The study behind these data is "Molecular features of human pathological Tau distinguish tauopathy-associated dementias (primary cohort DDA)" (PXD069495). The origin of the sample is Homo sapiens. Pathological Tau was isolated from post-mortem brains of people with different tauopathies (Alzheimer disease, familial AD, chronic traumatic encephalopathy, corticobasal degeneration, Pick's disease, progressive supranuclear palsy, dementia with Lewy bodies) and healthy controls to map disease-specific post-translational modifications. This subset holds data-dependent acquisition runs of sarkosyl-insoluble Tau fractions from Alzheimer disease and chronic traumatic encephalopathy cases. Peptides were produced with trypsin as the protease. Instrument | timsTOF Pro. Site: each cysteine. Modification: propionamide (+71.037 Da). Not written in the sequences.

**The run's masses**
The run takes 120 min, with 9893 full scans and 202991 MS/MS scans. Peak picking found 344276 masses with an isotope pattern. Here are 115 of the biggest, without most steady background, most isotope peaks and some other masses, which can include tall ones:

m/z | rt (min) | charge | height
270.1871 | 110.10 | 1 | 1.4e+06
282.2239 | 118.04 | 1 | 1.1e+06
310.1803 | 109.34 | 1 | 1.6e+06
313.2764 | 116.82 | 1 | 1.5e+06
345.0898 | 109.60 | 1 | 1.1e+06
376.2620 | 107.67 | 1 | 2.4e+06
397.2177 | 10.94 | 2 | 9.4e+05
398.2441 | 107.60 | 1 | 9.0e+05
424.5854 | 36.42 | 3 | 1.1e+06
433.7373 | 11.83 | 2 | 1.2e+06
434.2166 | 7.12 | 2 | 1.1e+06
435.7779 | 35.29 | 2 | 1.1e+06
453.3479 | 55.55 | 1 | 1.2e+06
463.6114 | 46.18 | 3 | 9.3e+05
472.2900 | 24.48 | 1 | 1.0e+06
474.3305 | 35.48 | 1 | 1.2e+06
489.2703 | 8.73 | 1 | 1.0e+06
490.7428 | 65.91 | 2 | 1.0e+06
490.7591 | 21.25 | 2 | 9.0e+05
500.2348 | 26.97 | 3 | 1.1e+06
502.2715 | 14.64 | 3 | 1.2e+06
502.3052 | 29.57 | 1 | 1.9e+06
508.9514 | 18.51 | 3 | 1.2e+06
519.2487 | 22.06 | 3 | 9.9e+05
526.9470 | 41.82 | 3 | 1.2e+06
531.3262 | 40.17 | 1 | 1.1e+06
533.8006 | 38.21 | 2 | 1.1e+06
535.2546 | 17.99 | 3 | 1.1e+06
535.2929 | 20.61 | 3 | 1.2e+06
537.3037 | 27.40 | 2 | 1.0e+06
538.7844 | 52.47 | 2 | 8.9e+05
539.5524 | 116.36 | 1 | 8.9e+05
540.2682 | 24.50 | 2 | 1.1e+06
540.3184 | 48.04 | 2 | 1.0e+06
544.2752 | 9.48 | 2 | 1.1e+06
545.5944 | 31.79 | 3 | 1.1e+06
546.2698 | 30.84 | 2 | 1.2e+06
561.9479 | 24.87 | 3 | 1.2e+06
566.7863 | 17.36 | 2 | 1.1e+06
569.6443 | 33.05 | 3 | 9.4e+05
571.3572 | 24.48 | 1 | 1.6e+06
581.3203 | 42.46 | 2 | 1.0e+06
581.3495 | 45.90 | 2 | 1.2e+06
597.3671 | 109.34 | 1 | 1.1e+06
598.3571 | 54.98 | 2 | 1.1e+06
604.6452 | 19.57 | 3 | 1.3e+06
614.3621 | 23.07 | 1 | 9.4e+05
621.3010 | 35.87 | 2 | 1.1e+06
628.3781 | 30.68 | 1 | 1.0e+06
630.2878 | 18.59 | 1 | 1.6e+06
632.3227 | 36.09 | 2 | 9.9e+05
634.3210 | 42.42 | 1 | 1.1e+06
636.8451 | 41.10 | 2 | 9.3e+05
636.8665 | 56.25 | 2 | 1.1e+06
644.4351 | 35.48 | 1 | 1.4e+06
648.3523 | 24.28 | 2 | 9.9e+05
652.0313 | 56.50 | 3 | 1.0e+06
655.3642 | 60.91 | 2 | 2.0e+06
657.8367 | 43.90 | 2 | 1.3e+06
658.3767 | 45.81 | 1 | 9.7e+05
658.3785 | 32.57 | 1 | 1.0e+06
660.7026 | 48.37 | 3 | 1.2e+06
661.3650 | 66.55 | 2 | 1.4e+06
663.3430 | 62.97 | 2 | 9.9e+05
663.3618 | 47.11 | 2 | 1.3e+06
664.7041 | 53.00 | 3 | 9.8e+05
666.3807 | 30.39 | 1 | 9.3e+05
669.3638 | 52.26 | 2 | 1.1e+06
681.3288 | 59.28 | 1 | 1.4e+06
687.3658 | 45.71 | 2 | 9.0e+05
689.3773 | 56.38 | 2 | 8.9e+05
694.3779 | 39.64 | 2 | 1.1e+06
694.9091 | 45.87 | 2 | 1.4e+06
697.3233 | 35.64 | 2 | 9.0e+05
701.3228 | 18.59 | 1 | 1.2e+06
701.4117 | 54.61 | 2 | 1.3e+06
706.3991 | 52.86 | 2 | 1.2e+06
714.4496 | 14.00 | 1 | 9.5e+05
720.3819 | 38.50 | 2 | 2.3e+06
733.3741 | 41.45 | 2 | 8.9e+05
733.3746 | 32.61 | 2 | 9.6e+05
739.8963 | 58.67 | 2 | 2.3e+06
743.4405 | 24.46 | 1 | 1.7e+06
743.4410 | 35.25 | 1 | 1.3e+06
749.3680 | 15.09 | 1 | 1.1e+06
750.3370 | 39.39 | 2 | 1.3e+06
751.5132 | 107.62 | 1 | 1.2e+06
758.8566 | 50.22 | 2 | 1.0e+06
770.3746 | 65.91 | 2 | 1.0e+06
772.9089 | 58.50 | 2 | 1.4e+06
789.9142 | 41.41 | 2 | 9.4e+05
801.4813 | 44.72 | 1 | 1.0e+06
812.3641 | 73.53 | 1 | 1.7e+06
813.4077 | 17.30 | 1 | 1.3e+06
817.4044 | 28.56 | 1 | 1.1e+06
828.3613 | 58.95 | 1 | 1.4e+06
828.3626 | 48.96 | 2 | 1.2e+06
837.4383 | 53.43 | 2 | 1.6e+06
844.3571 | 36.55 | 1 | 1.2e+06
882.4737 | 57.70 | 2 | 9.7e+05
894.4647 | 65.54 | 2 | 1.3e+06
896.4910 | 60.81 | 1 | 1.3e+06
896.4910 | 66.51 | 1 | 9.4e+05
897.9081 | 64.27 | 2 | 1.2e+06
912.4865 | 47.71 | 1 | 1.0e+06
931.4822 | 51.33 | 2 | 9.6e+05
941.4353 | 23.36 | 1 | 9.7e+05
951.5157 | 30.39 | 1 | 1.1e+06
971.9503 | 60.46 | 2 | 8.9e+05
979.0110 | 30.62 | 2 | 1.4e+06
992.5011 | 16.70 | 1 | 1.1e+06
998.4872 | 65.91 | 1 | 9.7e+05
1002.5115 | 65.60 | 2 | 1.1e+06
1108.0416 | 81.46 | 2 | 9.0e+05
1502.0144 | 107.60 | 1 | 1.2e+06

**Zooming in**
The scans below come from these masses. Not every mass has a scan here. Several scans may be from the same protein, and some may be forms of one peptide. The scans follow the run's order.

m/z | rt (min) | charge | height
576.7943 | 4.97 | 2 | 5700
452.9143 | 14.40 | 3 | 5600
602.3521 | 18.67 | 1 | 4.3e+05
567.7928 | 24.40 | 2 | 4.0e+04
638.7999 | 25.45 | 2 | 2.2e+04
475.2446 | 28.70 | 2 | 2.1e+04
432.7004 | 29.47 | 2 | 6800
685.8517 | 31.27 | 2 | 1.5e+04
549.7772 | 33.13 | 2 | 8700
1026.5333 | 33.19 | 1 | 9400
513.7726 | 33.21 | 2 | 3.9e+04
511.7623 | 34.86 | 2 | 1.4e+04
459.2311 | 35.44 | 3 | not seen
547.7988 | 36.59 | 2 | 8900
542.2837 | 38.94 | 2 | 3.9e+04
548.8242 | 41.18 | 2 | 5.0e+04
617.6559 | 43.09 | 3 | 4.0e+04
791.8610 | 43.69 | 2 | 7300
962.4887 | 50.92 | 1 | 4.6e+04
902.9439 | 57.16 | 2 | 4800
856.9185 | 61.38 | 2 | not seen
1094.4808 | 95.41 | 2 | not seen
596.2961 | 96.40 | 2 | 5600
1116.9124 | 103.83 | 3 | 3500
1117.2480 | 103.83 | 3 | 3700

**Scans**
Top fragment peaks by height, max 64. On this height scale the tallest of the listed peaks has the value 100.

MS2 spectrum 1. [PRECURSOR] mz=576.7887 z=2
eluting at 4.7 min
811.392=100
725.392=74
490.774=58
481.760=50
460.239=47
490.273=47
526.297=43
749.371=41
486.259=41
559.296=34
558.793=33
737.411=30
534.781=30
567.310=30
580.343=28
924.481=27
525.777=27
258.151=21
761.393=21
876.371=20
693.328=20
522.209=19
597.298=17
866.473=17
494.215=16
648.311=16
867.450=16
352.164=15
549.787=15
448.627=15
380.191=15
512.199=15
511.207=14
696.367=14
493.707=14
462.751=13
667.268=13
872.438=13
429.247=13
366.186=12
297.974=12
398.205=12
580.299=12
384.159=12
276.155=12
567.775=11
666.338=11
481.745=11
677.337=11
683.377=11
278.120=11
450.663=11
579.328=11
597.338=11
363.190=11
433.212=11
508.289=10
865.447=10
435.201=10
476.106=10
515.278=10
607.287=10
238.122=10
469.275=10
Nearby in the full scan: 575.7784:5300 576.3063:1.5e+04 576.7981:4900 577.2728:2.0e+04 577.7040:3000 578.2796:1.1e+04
Best hit: GGNIDVHPSEK
Estimated confidence: 99%
Also possible: none found
Source protein: Kinesin-associated protein 3 (KIFAP3, Q92845)
Matched peaks: 811.392 y7 | 460.239 y4 | 924.481 y8 | 693.328 b7 | 597.298 y5 | 352.164 int. DVH | 696.367 y6 | 276.155 y2 | 567.775 precursor-H2O++ | 363.190 y3

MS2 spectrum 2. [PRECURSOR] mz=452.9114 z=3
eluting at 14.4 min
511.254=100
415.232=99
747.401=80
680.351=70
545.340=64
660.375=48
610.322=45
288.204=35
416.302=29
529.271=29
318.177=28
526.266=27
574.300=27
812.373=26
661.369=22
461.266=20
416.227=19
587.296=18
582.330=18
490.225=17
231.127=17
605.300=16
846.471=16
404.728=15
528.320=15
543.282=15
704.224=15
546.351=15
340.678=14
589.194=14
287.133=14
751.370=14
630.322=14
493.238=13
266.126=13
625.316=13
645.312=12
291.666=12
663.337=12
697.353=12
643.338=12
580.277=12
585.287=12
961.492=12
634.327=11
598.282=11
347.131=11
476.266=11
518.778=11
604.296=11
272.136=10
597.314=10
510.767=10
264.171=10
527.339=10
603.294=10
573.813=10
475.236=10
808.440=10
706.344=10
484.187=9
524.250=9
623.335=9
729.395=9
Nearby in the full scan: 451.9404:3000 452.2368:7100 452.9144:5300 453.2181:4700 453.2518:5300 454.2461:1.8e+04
Best hit: [Glu->pyro-Glu]-EVGKDVSDEKLR
Estimated confidence: 90%
Also possible: none found
Source protein: Citrate synthase, mitochondrial (CS, O75390)
Matched peaks: 511.254 b5 | 415.232 y7-NH3++ | 747.401 y6 | 545.340 y4 | 660.375 y5 | 610.322 b6 | 288.204 y2 | 416.302 y3 | 526.266 b10-H2O++ | 812.373 b8 | 582.330 a6 | 846.471 y7 | 528.320 y4-NH3 | 493.238 b5-H2O | 697.353 b7 | 643.338 y5-NH3 | 961.492 y8 | 264.171 y4-H2O++ | 527.339 y4-H2O | 573.813 y10++ | 623.335 y11++ | 729.395 y6-H2O

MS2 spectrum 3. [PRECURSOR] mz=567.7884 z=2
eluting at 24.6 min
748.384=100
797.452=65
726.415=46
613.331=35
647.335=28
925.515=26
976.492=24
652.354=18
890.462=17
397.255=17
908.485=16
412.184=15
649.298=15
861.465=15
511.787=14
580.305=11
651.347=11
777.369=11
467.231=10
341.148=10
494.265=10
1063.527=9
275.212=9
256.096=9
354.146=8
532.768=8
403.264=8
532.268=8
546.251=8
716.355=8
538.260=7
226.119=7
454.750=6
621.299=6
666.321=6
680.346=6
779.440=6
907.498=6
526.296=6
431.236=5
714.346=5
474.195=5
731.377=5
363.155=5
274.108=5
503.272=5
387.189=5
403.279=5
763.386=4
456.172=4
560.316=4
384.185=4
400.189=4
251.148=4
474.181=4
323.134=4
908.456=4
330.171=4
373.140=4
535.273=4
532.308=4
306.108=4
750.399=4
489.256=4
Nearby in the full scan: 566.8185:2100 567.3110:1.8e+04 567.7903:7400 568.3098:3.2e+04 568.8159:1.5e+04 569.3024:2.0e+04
Best hit: ASDITDEQKK
Estimated confidence: 99%
Also possible: none found
Source protein: Ribosyldihydronicotinamide dehydrogenase [quinone] (NQO2, P16083)
Matched peaks: 748.384 y6 | 647.335 y5 | 976.492 y8 | 861.465 y7 | 1063.527 y9 | 275.212 y2 | 256.096 b3-H2O | 532.768 y9++ isotope | 403.264 y3 | 532.268 y9++ | 431.236 y7++ | 274.108 b3 | 387.189 b4 | 474.181 int. TDEQ | 532.308 y4

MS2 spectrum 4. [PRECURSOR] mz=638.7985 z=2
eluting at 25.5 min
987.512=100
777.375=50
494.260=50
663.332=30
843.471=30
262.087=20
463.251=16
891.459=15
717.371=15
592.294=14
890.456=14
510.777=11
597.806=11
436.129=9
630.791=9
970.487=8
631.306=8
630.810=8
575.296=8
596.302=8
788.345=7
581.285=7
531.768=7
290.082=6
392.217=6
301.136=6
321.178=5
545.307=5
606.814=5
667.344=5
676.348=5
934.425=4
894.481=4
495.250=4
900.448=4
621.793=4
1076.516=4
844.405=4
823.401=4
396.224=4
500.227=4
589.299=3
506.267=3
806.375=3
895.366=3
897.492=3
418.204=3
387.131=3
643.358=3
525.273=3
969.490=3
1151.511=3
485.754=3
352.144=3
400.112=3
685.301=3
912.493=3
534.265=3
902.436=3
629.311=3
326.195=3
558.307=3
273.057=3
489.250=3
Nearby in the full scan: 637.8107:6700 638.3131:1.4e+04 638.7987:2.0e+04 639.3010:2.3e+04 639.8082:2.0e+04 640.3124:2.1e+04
Best hit: DCPLNAEAASSK
Estimated confidence: 99%
Also possible: none found
Source protein: AP-1 complex subunit beta-1 (AP1B1, Q10567)
Matched peaks: 987.512 y10 | 777.375 y8 | 494.260 y10++ | 663.332 y7 | 262.087 a2 | 463.251 y5 | 891.459 y9 isotope | 592.294 y6 | 890.456 y9 | 970.487 y10-NH3 | 596.302 int. PLNAEA | 581.285 y11++ | 290.082 b2 | 392.217 y4 | 321.178 y3 | 396.224 int. PLNA | 500.227 b4 | 387.131 b3 | 969.490 y10-H2O | 485.754 y10-NH3++ | 685.301 b6

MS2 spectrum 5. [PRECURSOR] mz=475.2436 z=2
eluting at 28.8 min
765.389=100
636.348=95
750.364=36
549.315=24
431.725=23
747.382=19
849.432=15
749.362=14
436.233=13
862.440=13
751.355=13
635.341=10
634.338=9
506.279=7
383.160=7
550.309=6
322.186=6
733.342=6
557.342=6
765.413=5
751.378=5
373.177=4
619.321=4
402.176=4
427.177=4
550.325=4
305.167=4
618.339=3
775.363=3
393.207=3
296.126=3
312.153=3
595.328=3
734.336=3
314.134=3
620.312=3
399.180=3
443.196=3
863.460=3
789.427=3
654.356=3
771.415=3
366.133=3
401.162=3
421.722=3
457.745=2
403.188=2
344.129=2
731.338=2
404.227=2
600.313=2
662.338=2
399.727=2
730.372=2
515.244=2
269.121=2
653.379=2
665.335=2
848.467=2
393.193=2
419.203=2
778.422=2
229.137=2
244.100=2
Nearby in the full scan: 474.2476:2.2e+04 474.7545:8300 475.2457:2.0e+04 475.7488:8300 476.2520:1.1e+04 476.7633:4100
Best hit: SPESINFR
Estimated confidence: 99%
Also possible: none found
Source protein: Protein-tyrosine kinase 2-beta (PTK2B, Q14289)
Matched peaks: 765.389 y6 | 636.348 y5 | 549.315 y4 | 431.725 y7++ | 747.382 y6-H2O | 436.233 y3 | 862.440 y7 | 383.160 b4-H2O | 322.186 y2 | 619.321 y5-NH3 | 618.339 y5-H2O | 775.363 b7 | 296.126 b3-H2O | 314.134 b3 | 401.162 b4 | 419.203 y3-NH3

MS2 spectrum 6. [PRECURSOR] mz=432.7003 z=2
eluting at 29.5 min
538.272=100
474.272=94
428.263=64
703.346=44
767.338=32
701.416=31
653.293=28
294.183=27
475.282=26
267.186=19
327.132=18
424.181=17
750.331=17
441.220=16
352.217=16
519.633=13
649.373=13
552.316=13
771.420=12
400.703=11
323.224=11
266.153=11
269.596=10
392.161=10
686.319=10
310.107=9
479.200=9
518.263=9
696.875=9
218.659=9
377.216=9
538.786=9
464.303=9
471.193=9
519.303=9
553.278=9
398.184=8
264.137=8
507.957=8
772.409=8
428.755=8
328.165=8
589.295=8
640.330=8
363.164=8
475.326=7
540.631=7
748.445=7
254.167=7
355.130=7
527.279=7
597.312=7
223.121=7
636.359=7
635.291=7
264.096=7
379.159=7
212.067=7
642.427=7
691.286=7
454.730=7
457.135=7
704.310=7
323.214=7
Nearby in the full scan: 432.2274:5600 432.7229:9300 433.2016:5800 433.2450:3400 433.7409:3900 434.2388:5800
Best hit: PNDPM[Oxidation]FK
Estimated confidence: 95%
Also possible: none found
Source protein: Citrate synthase, mitochondrial (CS, O75390)
Matched peaks: 538.272 y4 | 474.272 y4-CH4SO | 703.346 y6-CH4SO | 767.338 y6 | 653.293 y5 | 294.183 y2 | 327.132 b3 | 424.181 b4 | 441.220 y3 | 400.703 precursor-CH4SO++ | 310.107 b3-NH3 | 635.291 y5-H2O

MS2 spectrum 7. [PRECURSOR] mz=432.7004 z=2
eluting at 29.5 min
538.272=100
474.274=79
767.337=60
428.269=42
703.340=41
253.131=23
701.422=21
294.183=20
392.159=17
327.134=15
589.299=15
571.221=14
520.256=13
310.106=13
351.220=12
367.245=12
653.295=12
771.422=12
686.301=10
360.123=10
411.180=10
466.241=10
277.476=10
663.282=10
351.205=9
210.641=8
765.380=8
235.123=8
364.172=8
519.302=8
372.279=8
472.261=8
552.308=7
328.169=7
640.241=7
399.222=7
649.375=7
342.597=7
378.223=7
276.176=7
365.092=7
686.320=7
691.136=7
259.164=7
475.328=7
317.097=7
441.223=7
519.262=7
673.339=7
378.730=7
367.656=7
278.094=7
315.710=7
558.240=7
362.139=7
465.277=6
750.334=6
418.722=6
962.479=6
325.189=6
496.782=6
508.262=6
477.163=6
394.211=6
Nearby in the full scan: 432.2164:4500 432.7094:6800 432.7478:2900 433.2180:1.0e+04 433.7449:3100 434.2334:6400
Same precursor as scan 6 and at about the same time. Shared peaks include that scan's b3, y2, y3, y4, y5 and y6.
Best hit: PNDPM[Oxidation]FK
Estimated confidence: 90%
Also possible: PNDP[Oxidation]MFK (10%)
Source protein: Citrate synthase, mitochondrial (CS, O75390)
Matched peaks, assuming the first: 538.272 y4 | 474.274 y4-CH4SO | 767.337 y6 | 703.340 y6-CH4SO | 294.183 y2 | 327.134 b3 | 589.299 y5-CH4SO | 571.221 b5 | 310.106 b3-NH3 | 653.295 y5 | 360.123 int. DPM[Oxidation] | 441.223 y3

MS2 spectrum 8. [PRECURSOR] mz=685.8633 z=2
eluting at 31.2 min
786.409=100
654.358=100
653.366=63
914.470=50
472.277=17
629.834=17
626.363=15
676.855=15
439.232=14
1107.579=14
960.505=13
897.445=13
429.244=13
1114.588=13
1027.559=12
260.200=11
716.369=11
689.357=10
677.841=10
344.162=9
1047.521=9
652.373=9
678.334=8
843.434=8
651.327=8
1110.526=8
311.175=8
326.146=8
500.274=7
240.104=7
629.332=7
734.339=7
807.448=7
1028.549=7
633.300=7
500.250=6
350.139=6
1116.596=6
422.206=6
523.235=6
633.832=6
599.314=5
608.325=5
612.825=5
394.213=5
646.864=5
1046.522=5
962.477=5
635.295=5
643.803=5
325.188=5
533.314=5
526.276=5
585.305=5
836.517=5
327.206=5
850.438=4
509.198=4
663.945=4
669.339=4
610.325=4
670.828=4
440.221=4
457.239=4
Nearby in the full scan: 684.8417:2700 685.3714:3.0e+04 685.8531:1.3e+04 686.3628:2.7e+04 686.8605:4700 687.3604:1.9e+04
Best hit: GAQSIQPTANLDR
Estimated confidence: 90%
Also possible: none found
Source protein: Protein-tyrosine kinase 2-beta (PTK2B, Q14289)
Matched peaks: 786.409 y7 | 914.470 y8 | 676.855 precursor-H2O++ | 439.232 b5-H2O | 897.445 y8-NH3 | 429.244 a5 | 1114.588 y10 | 1027.559 y9 | 689.357 y6 | 344.162 b4 | 326.146 b4-H2O | 500.250 y4-NH3 | 612.825 y11-H2O++ | 585.305 b6 | 440.221 b5-NH3 | 457.239 b5

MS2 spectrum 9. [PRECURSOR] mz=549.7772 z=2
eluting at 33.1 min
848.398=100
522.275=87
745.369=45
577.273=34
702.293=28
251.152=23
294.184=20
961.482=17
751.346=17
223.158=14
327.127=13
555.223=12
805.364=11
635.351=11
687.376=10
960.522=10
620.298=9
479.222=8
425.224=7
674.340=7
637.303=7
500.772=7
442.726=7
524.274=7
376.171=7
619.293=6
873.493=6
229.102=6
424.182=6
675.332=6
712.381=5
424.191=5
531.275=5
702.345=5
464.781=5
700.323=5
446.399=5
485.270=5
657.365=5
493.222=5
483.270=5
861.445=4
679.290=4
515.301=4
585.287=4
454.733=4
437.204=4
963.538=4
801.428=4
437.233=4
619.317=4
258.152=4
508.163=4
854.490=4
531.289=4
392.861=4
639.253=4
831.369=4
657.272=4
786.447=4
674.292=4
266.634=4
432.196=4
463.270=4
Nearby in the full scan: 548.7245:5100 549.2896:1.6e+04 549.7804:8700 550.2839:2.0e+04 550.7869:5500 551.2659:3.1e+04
Best hit: HLPNDPMFK
Estimated confidence: 99%
Also possible: none found
Source protein: Citrate synthase, mitochondrial (CS, O75390)
Matched peaks: 848.398 y7 | 522.275 y4 | 577.273 b5 | 702.293 int. PNDPMF | 251.152 b2 | 294.184 y2 | 961.482 y8 | 751.346 y6 | 223.158 a2 | 327.127 int. PND | 555.223 int. PNDPM | 805.364 b7 | 425.224 y3 | 637.303 y5 | 376.171 y6++ | 619.293 y5-H2O | 229.102 int. PM | 424.182 int. PNDP | 831.369 y7-NH3

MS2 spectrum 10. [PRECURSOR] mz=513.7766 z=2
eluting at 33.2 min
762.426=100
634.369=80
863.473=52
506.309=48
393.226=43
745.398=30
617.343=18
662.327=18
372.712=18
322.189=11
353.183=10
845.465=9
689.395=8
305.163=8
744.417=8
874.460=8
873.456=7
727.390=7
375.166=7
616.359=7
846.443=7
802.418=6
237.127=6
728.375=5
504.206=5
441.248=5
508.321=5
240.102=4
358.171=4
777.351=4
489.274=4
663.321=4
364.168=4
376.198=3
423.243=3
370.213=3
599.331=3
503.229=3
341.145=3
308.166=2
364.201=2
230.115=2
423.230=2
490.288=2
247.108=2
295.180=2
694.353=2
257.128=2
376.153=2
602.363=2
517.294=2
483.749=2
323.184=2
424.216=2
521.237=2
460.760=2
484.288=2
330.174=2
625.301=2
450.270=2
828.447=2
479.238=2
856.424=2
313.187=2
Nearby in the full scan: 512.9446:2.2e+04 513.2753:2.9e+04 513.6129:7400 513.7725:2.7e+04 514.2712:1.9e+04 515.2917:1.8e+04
Best hit: YTQQLAFR
Estimated confidence: 99%
Also possible: none found
Source protein: Complement C3 (C3, P01024)
Matched peaks: 762.426 y6 | 634.369 y5 | 863.473 y7 | 506.309 y4 | 393.226 y3 | 745.398 y6-NH3 | 617.343 y5-NH3 | 322.189 y2 | 845.465 y7-H2O | 305.163 y2-NH3 | 375.166 b3-H2O | 846.443 y7-NH3 | 237.127 a2 | 504.206 b4-NH3 | 441.248 int. QQLA | 358.171 int. TQQ | 376.198 y3-NH3 | 370.213 int. QQL | 503.229 b4-H2O | 230.115 int. TQ | 247.108 b2-H2O | 376.153 b3-NH3 | 521.237 b4 | 313.187 int. QLA

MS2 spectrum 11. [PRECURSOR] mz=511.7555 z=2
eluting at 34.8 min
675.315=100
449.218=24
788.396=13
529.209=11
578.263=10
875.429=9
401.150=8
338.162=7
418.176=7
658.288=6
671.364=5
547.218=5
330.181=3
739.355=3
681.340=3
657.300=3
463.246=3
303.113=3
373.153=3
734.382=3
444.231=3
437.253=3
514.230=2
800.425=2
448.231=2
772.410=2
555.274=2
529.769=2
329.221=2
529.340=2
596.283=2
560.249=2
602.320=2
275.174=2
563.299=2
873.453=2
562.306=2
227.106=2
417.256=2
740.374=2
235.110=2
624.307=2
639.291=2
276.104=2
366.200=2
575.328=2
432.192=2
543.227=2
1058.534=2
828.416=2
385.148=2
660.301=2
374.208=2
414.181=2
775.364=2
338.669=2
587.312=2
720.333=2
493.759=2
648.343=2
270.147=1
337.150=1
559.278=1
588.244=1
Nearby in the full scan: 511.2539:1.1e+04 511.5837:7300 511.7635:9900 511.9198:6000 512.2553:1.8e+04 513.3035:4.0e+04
Best hit: FSIPECQK
Estimated confidence: 99%
Also possible: none found
Source protein: Citrate synthase, mitochondrial (CS, O75390)
Matched peaks: 675.315 y5 | 449.218 y3 | 788.396 y6 | 529.209 int. PECQ | 578.263 y4 | 875.429 y7 | 401.150 int. PEC | 338.162 y5++ | 658.288 y5-NH3 | 330.181 b3-H2O | 657.300 y5-H2O | 303.113 int. CQ | 560.249 y4-H2O | 275.174 y2 | 235.110 b2 | 432.192 y3-NH3

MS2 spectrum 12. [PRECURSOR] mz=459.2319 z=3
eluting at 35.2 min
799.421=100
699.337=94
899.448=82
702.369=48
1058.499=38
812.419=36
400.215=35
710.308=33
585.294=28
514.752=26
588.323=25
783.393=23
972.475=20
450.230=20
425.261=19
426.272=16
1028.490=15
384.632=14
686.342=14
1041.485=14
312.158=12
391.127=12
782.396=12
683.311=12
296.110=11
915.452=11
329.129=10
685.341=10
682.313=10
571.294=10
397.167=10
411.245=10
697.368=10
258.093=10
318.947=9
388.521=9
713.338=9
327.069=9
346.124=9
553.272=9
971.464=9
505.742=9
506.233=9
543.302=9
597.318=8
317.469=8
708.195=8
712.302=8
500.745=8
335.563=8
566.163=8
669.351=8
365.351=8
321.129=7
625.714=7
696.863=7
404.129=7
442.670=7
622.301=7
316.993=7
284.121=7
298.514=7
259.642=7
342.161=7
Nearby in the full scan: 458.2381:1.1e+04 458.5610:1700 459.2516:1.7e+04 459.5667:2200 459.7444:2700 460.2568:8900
Best hit: AYLESINCVHR
Estimated confidence: 99%
Also possible: none found
Source protein: Protein-tyrosine kinase 2-beta (PTK2B, Q14289)
Matched peaks: 699.337 y5 | 899.448 y7 | 812.419 y6 | 585.294 y4 | 514.752 y8++ | 450.230 y7++ | 1028.490 y8 | 682.313 y5-NH3 | 571.294 y9++ | 411.245 y3 | 505.742 y8-H2O++ | 506.233 y8-NH3++

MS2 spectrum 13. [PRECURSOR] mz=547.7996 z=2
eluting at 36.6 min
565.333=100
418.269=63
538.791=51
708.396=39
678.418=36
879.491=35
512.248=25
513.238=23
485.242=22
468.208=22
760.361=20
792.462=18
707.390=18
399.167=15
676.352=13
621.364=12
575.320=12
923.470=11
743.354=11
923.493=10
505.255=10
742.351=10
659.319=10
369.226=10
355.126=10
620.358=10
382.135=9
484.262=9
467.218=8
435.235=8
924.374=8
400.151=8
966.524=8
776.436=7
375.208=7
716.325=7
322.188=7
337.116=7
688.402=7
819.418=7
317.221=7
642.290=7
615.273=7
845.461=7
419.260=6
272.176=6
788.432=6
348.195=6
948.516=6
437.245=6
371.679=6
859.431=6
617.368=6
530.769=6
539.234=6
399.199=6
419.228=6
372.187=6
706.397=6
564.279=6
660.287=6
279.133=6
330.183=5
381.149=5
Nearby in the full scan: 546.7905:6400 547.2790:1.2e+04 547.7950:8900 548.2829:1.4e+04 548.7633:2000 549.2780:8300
Best hit: QSSNIFTVAK
Estimated confidence: 99%
Also possible: none found
Source protein: AP-1 complex subunit beta-1 (AP1B1, Q10567)
Matched peaks: 565.333 y5 | 418.269 y4 | 538.791 precursor-H2O++ | 678.418 y6 | 879.491 y8 | 512.248 b5-H2O | 760.361 b7-H2O | 792.462 y7 | 399.167 b4-H2O | 659.319 b6-H2O | 400.151 b4-NH3 | 966.524 y9 | 317.221 y3 | 948.516 y9-H2O | 859.431 b8-H2O | 419.228 int. FTVA

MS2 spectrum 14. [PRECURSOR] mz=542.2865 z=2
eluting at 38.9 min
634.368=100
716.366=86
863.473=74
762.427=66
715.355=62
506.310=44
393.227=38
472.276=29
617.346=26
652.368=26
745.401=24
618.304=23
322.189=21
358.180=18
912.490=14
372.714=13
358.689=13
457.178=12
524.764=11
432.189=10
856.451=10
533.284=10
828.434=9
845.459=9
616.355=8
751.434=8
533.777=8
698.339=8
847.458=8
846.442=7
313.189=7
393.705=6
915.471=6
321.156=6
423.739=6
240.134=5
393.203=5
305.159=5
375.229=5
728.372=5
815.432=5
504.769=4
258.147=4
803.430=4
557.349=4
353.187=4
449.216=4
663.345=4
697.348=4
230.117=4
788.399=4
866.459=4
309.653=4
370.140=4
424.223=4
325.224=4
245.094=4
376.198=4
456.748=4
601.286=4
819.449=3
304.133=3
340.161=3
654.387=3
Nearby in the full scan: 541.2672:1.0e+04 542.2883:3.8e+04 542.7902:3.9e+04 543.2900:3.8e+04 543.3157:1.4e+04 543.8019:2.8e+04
Relative to scan 10, the neutral mass is about 57.02 Da heavier. The peaks in common include scan 10's y2, y3, y4, y5, y6 and y7.
Best hit: GYTQQLAFR
Estimated confidence: 99%
Also possible: none found
Source protein: Complement C3 (C3, P01024)
Matched peaks: 634.368 y5 | 863.473 y7 | 762.427 y6 | 506.310 y4 | 393.227 y3 | 617.346 y5-NH3 | 745.401 y6-NH3 | 322.189 y2 | 432.189 b4-H2O | 533.284 precursor-H2O++ | 845.459 y7-H2O | 533.777 precursor-NH3++ | 846.442 y7-NH3 | 313.189 int. QLA | 305.159 y2-NH3 | 504.769 y8-H2O++ | 376.198 y3-NH3 | 304.133 b3-H2O

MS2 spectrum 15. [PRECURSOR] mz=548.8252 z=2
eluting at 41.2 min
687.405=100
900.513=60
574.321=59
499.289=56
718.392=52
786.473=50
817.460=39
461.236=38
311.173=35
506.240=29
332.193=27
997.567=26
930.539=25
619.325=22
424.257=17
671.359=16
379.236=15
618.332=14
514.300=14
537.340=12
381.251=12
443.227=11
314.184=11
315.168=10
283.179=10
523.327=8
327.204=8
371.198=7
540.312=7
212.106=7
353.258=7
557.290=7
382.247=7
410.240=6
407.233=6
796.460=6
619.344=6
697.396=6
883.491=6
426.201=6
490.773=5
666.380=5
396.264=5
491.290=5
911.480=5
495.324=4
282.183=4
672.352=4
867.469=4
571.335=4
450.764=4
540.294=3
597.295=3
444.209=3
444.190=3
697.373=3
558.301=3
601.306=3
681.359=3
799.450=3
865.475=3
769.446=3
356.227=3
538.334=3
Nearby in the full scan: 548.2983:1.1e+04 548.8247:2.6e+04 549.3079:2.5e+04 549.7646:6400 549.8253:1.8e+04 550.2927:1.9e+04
Best hit: VPNVLLEQGK
Estimated confidence: 99%
Also possible: none found
Source protein: Citrate synthase, mitochondrial (CS, O75390)
Matched peaks: 687.405 y6 | 900.513 y8 | 574.321 y5 | 499.289 y9++ | 786.473 y7 | 461.236 y4 | 311.173 b3 | 332.193 y3 | 997.567 y9 | 424.257 int. PNVL | 537.340 int. PNVLL | 443.227 y4-H2O | 314.184 y3-H2O | 315.168 y3-NH3 | 283.179 a3 | 523.327 b5 | 327.204 int. NVL | 540.312 precursor-NH3++ | 557.290 y5-NH3 | 382.247 a4 | 410.240 b4 | 883.491 y8-NH3 | 490.773 y9-NH3++ | 666.380 int. PNVLLE | 450.764 y8++ | 444.209 y4-NH3 | 769.446 y7-NH3

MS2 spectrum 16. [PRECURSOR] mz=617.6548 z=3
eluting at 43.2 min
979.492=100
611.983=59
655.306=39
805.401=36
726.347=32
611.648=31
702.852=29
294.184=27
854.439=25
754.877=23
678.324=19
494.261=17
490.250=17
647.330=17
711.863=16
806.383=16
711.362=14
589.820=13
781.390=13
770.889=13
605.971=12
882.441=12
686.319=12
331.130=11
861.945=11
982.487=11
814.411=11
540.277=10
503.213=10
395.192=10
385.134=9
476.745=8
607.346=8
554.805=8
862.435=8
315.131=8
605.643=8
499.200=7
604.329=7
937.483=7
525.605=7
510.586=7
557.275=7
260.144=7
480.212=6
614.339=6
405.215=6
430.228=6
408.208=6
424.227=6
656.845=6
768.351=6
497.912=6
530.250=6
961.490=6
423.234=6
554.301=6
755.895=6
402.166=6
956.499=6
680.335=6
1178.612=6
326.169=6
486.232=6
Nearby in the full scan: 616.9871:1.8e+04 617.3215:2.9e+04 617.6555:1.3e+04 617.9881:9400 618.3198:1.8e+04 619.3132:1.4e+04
Best hit: QLTSQDAKPTCLAEFK
Estimated confidence: 99%
Also possible: none found
Source protein: Protein-tyrosine kinase 2-beta (PTK2B, Q14289)
Matched peaks: 979.492 y8 | 611.983 precursor-NH3+++ | 655.306 b6-H2O | 805.401 y14++ | 726.347 b7-H2O | 611.648 precursor-H2O+++ | 702.852 y12-NH3++ | 294.184 y2 | 854.439 b8-H2O | 754.877 y13++ | 494.261 y4 | 490.250 y8++ | 647.330 y11++ | 711.863 y12++ isotope | 711.362 y12++ | 589.820 y10++ | 781.390 y6 | 882.441 y7 | 686.319 int. PTCLAE | 861.945 y15++ | 540.277 b5-H2O | 476.745 b9-NH3++ | 607.346 y5 | 554.805 y9++ isotope | 315.131 int. QDA | 557.275 int. PTCLA | 405.215 y3-H2O | 430.228 b4 | 961.490 y8-H2O | 554.301 y9++ | 402.166 int. SQDA | 1178.612 y10 | 326.169 b3-NH3

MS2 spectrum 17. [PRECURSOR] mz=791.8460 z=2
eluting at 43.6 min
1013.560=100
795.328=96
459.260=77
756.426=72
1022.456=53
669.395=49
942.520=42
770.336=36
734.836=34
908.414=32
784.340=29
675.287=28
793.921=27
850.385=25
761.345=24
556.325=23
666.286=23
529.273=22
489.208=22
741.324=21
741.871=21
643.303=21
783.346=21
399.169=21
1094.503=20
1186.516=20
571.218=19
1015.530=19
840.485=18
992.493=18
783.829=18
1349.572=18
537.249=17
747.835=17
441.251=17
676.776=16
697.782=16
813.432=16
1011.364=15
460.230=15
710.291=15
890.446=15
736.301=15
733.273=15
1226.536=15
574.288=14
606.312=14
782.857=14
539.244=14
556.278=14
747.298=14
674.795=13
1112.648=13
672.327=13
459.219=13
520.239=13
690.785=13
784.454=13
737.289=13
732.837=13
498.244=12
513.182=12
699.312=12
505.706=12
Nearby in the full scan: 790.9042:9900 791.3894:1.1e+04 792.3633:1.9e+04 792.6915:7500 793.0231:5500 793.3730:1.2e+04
Best hit: YAYYNLEESCTR
Estimated confidence: 99%
Also possible: none found
Source protein: Complement C3 (C3, P01024)
Matched peaks: 795.328 y6 | 1022.456 y8 | 908.414 y7 | 666.286 y5 | 537.249 y4 | 674.795 y10++ | 520.239 int. YNLE

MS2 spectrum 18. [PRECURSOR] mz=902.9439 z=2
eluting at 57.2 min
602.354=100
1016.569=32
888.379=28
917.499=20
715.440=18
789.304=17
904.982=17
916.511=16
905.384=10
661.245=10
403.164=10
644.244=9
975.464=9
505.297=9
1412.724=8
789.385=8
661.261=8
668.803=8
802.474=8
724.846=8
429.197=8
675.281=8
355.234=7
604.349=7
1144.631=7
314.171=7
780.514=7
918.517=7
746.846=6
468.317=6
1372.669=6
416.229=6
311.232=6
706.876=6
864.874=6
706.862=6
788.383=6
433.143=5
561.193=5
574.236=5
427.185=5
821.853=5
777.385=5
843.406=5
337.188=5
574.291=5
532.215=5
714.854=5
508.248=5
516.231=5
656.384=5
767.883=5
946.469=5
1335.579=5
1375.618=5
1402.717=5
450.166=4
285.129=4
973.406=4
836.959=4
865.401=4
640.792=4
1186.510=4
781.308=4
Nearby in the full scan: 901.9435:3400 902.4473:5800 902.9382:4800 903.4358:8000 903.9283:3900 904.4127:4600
Best hit: DICEEQVN[Deamidated]SLPGSITK
Estimated confidence: 99%
Also possible: none found
Source protein: Complement C3 (C3, P01024)
Matched peaks: 602.354 y6 | 1016.569 y10 | 888.379 b7 | 917.499 y9 | 715.440 y7 | 789.304 b6 | 661.245 b5 | 403.164 b3 | 505.297 y5 | 802.474 y8 | 1144.631 y11 | 433.143 int. CEE | 532.215 b4 | 1402.717 y13 | 1186.510 b10-NH3

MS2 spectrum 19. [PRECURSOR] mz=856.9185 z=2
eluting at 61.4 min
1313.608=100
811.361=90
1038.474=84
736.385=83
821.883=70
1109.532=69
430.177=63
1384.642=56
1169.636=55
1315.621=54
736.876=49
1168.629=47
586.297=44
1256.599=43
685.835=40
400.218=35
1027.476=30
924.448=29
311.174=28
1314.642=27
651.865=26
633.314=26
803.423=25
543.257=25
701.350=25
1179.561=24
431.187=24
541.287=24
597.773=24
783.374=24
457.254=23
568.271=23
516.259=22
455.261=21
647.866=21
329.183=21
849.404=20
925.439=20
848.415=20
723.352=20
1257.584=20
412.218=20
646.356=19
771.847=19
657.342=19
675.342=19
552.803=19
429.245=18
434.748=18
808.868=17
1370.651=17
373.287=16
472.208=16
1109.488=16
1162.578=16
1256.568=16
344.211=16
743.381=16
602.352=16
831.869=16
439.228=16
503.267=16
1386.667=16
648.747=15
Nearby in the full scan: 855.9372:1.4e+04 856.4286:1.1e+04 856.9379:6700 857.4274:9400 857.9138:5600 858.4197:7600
Best hit: NTLAGFANIDQETYR
Estimated confidence: 99%
Also possible: none found
Source protein: Protein-tyrosine kinase 2-beta (PTK2B, Q14289)
Matched peaks: 1313.608 y11 | 811.361 y6 | 1038.474 y8 | 1109.532 y9 | 1384.642 y12 | 586.297 b6-H2O | 1256.599 y10 | 400.218 b4 | 924.448 y7 | 311.174 b3-H2O | 568.271 y4 | 329.183 b3 | 848.415 precursor-NH3++ | 1257.584 b12-NH3 | 657.342 b7-H2O | 675.342 b7 | 439.228 y3

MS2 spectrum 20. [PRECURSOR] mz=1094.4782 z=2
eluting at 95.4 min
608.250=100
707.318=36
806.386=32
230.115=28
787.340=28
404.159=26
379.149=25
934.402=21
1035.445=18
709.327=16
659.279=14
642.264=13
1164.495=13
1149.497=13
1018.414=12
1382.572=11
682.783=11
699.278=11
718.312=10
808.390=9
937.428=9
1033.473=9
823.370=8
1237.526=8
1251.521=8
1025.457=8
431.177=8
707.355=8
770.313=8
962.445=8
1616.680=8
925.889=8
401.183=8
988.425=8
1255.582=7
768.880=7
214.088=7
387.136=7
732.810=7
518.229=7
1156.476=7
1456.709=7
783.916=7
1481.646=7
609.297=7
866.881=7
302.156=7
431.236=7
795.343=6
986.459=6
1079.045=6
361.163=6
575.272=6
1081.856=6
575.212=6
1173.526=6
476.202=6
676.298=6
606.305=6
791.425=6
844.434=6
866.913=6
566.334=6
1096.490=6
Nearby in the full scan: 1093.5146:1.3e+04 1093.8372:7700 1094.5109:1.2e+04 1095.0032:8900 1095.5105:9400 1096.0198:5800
Best hit: QCQDLGAFTESMVVFGCPN
Estimated confidence: 99%
Also possible: none found
Source protein: Complement C3 (C3, P01024)
Matched peaks: 608.250 y5 | 707.318 y6 | 806.386 y7 | 230.115 y2 | 787.340 b7 | 404.159 y3 | 934.402 b8 | 1035.445 b9 | 659.279 b5 | 642.264 b5-NH3 | 1164.495 b10 | 1018.414 b9-NH3 | 1382.572 b12 | 699.278 b6-NH3 | 937.428 y8 | 1237.526 y11-NH3 | 1251.521 b11 | 431.177 b3 | 770.313 b7-NH3 | 387.136 y3-NH3 | 1481.646 b13

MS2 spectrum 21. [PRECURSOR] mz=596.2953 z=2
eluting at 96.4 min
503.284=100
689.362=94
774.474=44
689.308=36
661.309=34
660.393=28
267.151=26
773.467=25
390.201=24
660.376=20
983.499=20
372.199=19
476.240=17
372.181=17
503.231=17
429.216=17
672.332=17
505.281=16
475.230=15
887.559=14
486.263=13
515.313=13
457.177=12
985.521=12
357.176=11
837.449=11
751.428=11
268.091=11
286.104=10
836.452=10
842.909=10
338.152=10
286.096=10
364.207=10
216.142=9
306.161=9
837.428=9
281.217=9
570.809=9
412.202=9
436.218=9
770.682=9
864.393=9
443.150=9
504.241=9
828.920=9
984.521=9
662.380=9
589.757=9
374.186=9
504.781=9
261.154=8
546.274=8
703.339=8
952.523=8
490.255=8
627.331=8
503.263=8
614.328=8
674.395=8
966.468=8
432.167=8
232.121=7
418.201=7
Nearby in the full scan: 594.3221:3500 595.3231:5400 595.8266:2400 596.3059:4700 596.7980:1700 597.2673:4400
Best hit: [Gln->pyro-Glu]-QPFFWLENK
Estimated confidence: 99%
Also possible: none found
Source protein: Protein-tyrosine kinase 2-beta (PTK2B, Q14289)
Matched peaks: 503.284 y4 | 689.362 y5 | 689.308 b5 | 661.309 a5 | 390.201 y3 | 983.499 y7 | 372.181 y3-H2O | 503.231 b4 | 429.216 int. WLE | 672.332 y5-NH3 | 486.263 y4-NH3 | 357.176 int. LEN | 338.152 b3-H2O | 261.154 y2 | 966.468 y7-NH3

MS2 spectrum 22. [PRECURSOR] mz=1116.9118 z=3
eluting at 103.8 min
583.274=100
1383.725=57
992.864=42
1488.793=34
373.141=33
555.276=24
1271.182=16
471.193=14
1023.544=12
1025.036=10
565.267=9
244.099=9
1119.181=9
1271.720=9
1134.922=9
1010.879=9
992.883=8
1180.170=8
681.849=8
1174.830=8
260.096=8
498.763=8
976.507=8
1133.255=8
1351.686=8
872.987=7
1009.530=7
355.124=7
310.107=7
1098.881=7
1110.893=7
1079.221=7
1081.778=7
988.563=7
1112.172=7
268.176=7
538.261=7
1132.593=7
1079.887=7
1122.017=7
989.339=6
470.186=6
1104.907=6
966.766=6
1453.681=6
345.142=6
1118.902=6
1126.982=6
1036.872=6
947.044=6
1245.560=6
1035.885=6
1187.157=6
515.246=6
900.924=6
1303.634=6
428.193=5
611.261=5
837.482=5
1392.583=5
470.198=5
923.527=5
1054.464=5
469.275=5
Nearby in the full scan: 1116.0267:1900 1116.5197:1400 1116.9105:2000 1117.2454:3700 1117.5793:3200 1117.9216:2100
Best hit: GGEEPLPEGLFWLLVTGHIPTEEQVSWLSK
Estimated confidence: 60%
Also possible: none of these (40%)
Source protein: Citrate synthase, mitochondrial (CS, O75390), if the peptide is right
Matched peaks: 583.274 b6 | 1383.725 y24++ | 1488.793 y26++ | 373.141 b4 | 555.276 a6 | 1023.544 b19++ | 565.267 b6-H2O | 976.507 y8 | 355.124 b4-H2O | 1110.893 precursor-H2O+++ | 470.186 b5 | 345.142 a4 | 1035.885 y27+++ | 1303.634 y11

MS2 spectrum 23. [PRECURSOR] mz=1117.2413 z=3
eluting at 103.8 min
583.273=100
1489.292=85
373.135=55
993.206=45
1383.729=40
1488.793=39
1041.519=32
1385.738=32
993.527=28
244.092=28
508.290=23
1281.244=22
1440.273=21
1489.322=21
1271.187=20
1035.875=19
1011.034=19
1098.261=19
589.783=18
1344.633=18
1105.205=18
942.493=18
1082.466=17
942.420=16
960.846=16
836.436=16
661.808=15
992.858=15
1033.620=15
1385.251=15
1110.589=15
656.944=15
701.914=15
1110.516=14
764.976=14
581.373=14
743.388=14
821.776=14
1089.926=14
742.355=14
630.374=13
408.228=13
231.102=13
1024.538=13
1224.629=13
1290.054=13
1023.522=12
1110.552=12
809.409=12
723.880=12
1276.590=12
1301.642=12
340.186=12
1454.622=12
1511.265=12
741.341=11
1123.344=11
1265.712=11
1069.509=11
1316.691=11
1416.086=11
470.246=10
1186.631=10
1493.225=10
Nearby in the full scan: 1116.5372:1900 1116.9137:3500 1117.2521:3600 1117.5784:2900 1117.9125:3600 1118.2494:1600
Best hit: not identified

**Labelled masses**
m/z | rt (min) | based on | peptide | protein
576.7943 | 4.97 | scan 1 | GGNIDVHPSEK | KIFAP3
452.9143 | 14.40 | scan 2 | [Glu->pyro-Glu]-EVGKDVSDEKLR | CS
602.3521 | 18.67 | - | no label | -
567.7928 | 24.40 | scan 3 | ASDITDEQKK | NQO2
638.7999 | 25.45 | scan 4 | DCPLNAEAASSK | AP1B1
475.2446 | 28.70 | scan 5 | SPESINFR | PTK2B
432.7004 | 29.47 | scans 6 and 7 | PNDPM[Oxidation]FK | CS
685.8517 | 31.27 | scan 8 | GAQSIQPTANLDR | PTK2B
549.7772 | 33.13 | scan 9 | HLPNDPMFK | CS
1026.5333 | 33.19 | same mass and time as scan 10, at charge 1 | YTQQLAFR | C3
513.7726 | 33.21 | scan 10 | YTQQLAFR | C3
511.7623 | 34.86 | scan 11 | FSIPECQK | CS
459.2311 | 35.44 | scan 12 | AYLESINCVHR | PTK2B
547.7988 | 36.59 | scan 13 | QSSNIFTVAK | AP1B1
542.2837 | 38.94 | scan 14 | GYTQQLAFR | C3
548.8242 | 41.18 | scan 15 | VPNVLLEQGK | CS
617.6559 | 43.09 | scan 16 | QLTSQDAKPTCLAEFK | PTK2B
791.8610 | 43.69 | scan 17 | YAYYNLEESCTR | C3
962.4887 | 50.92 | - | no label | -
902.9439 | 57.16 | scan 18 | DICEEQVN[Deamidated]SLPGSITK | C3
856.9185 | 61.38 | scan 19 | NTLAGFANIDQETYR | PTK2B
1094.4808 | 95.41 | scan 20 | QCQDLGAFTESMVVFGCPN | C3
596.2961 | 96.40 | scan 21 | [Gln->pyro-Glu]-QPFFWLENK | PTK2B
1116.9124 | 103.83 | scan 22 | GGEEPLPEGLFWLLVTGHIPTEEQVSWLSK (uncertain) | CS, if the peptide is right
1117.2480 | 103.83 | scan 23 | no label | -

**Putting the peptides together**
- Scans 2, 6, 7, 9, 11 and 15: 5 peptides of Citrate synthase, mitochondrial (CS, O75390). These scans cover residues 96-103, 318-329, 367-375 and 384-393 of its 466 residues. Scan 22 may belong here too.
- Scans 4 and 13: 2 peptides of AP-1 complex subunit beta-1 (AP1B1, Q10567). These scans cover residues 865-876 and 878-887 of its 949 residues.
- Scans 5, 8, 12, 16, 19 and 21: 6 peptides of Protein-tyrosine kinase 2-beta (PTK2B, Q14289). These scans cover residues 252-266, 288-303, 538-548, 593-600, 624-632 and 863-875 of its 1009 residues.
- Scans 10, 14, 17, 18 and 20: 5 peptides of Complement C3 (C3, P01024). These scans cover residues 1052-1060, 1156-1171, 1480-1491 and 1645-1663 of its 1663 residues.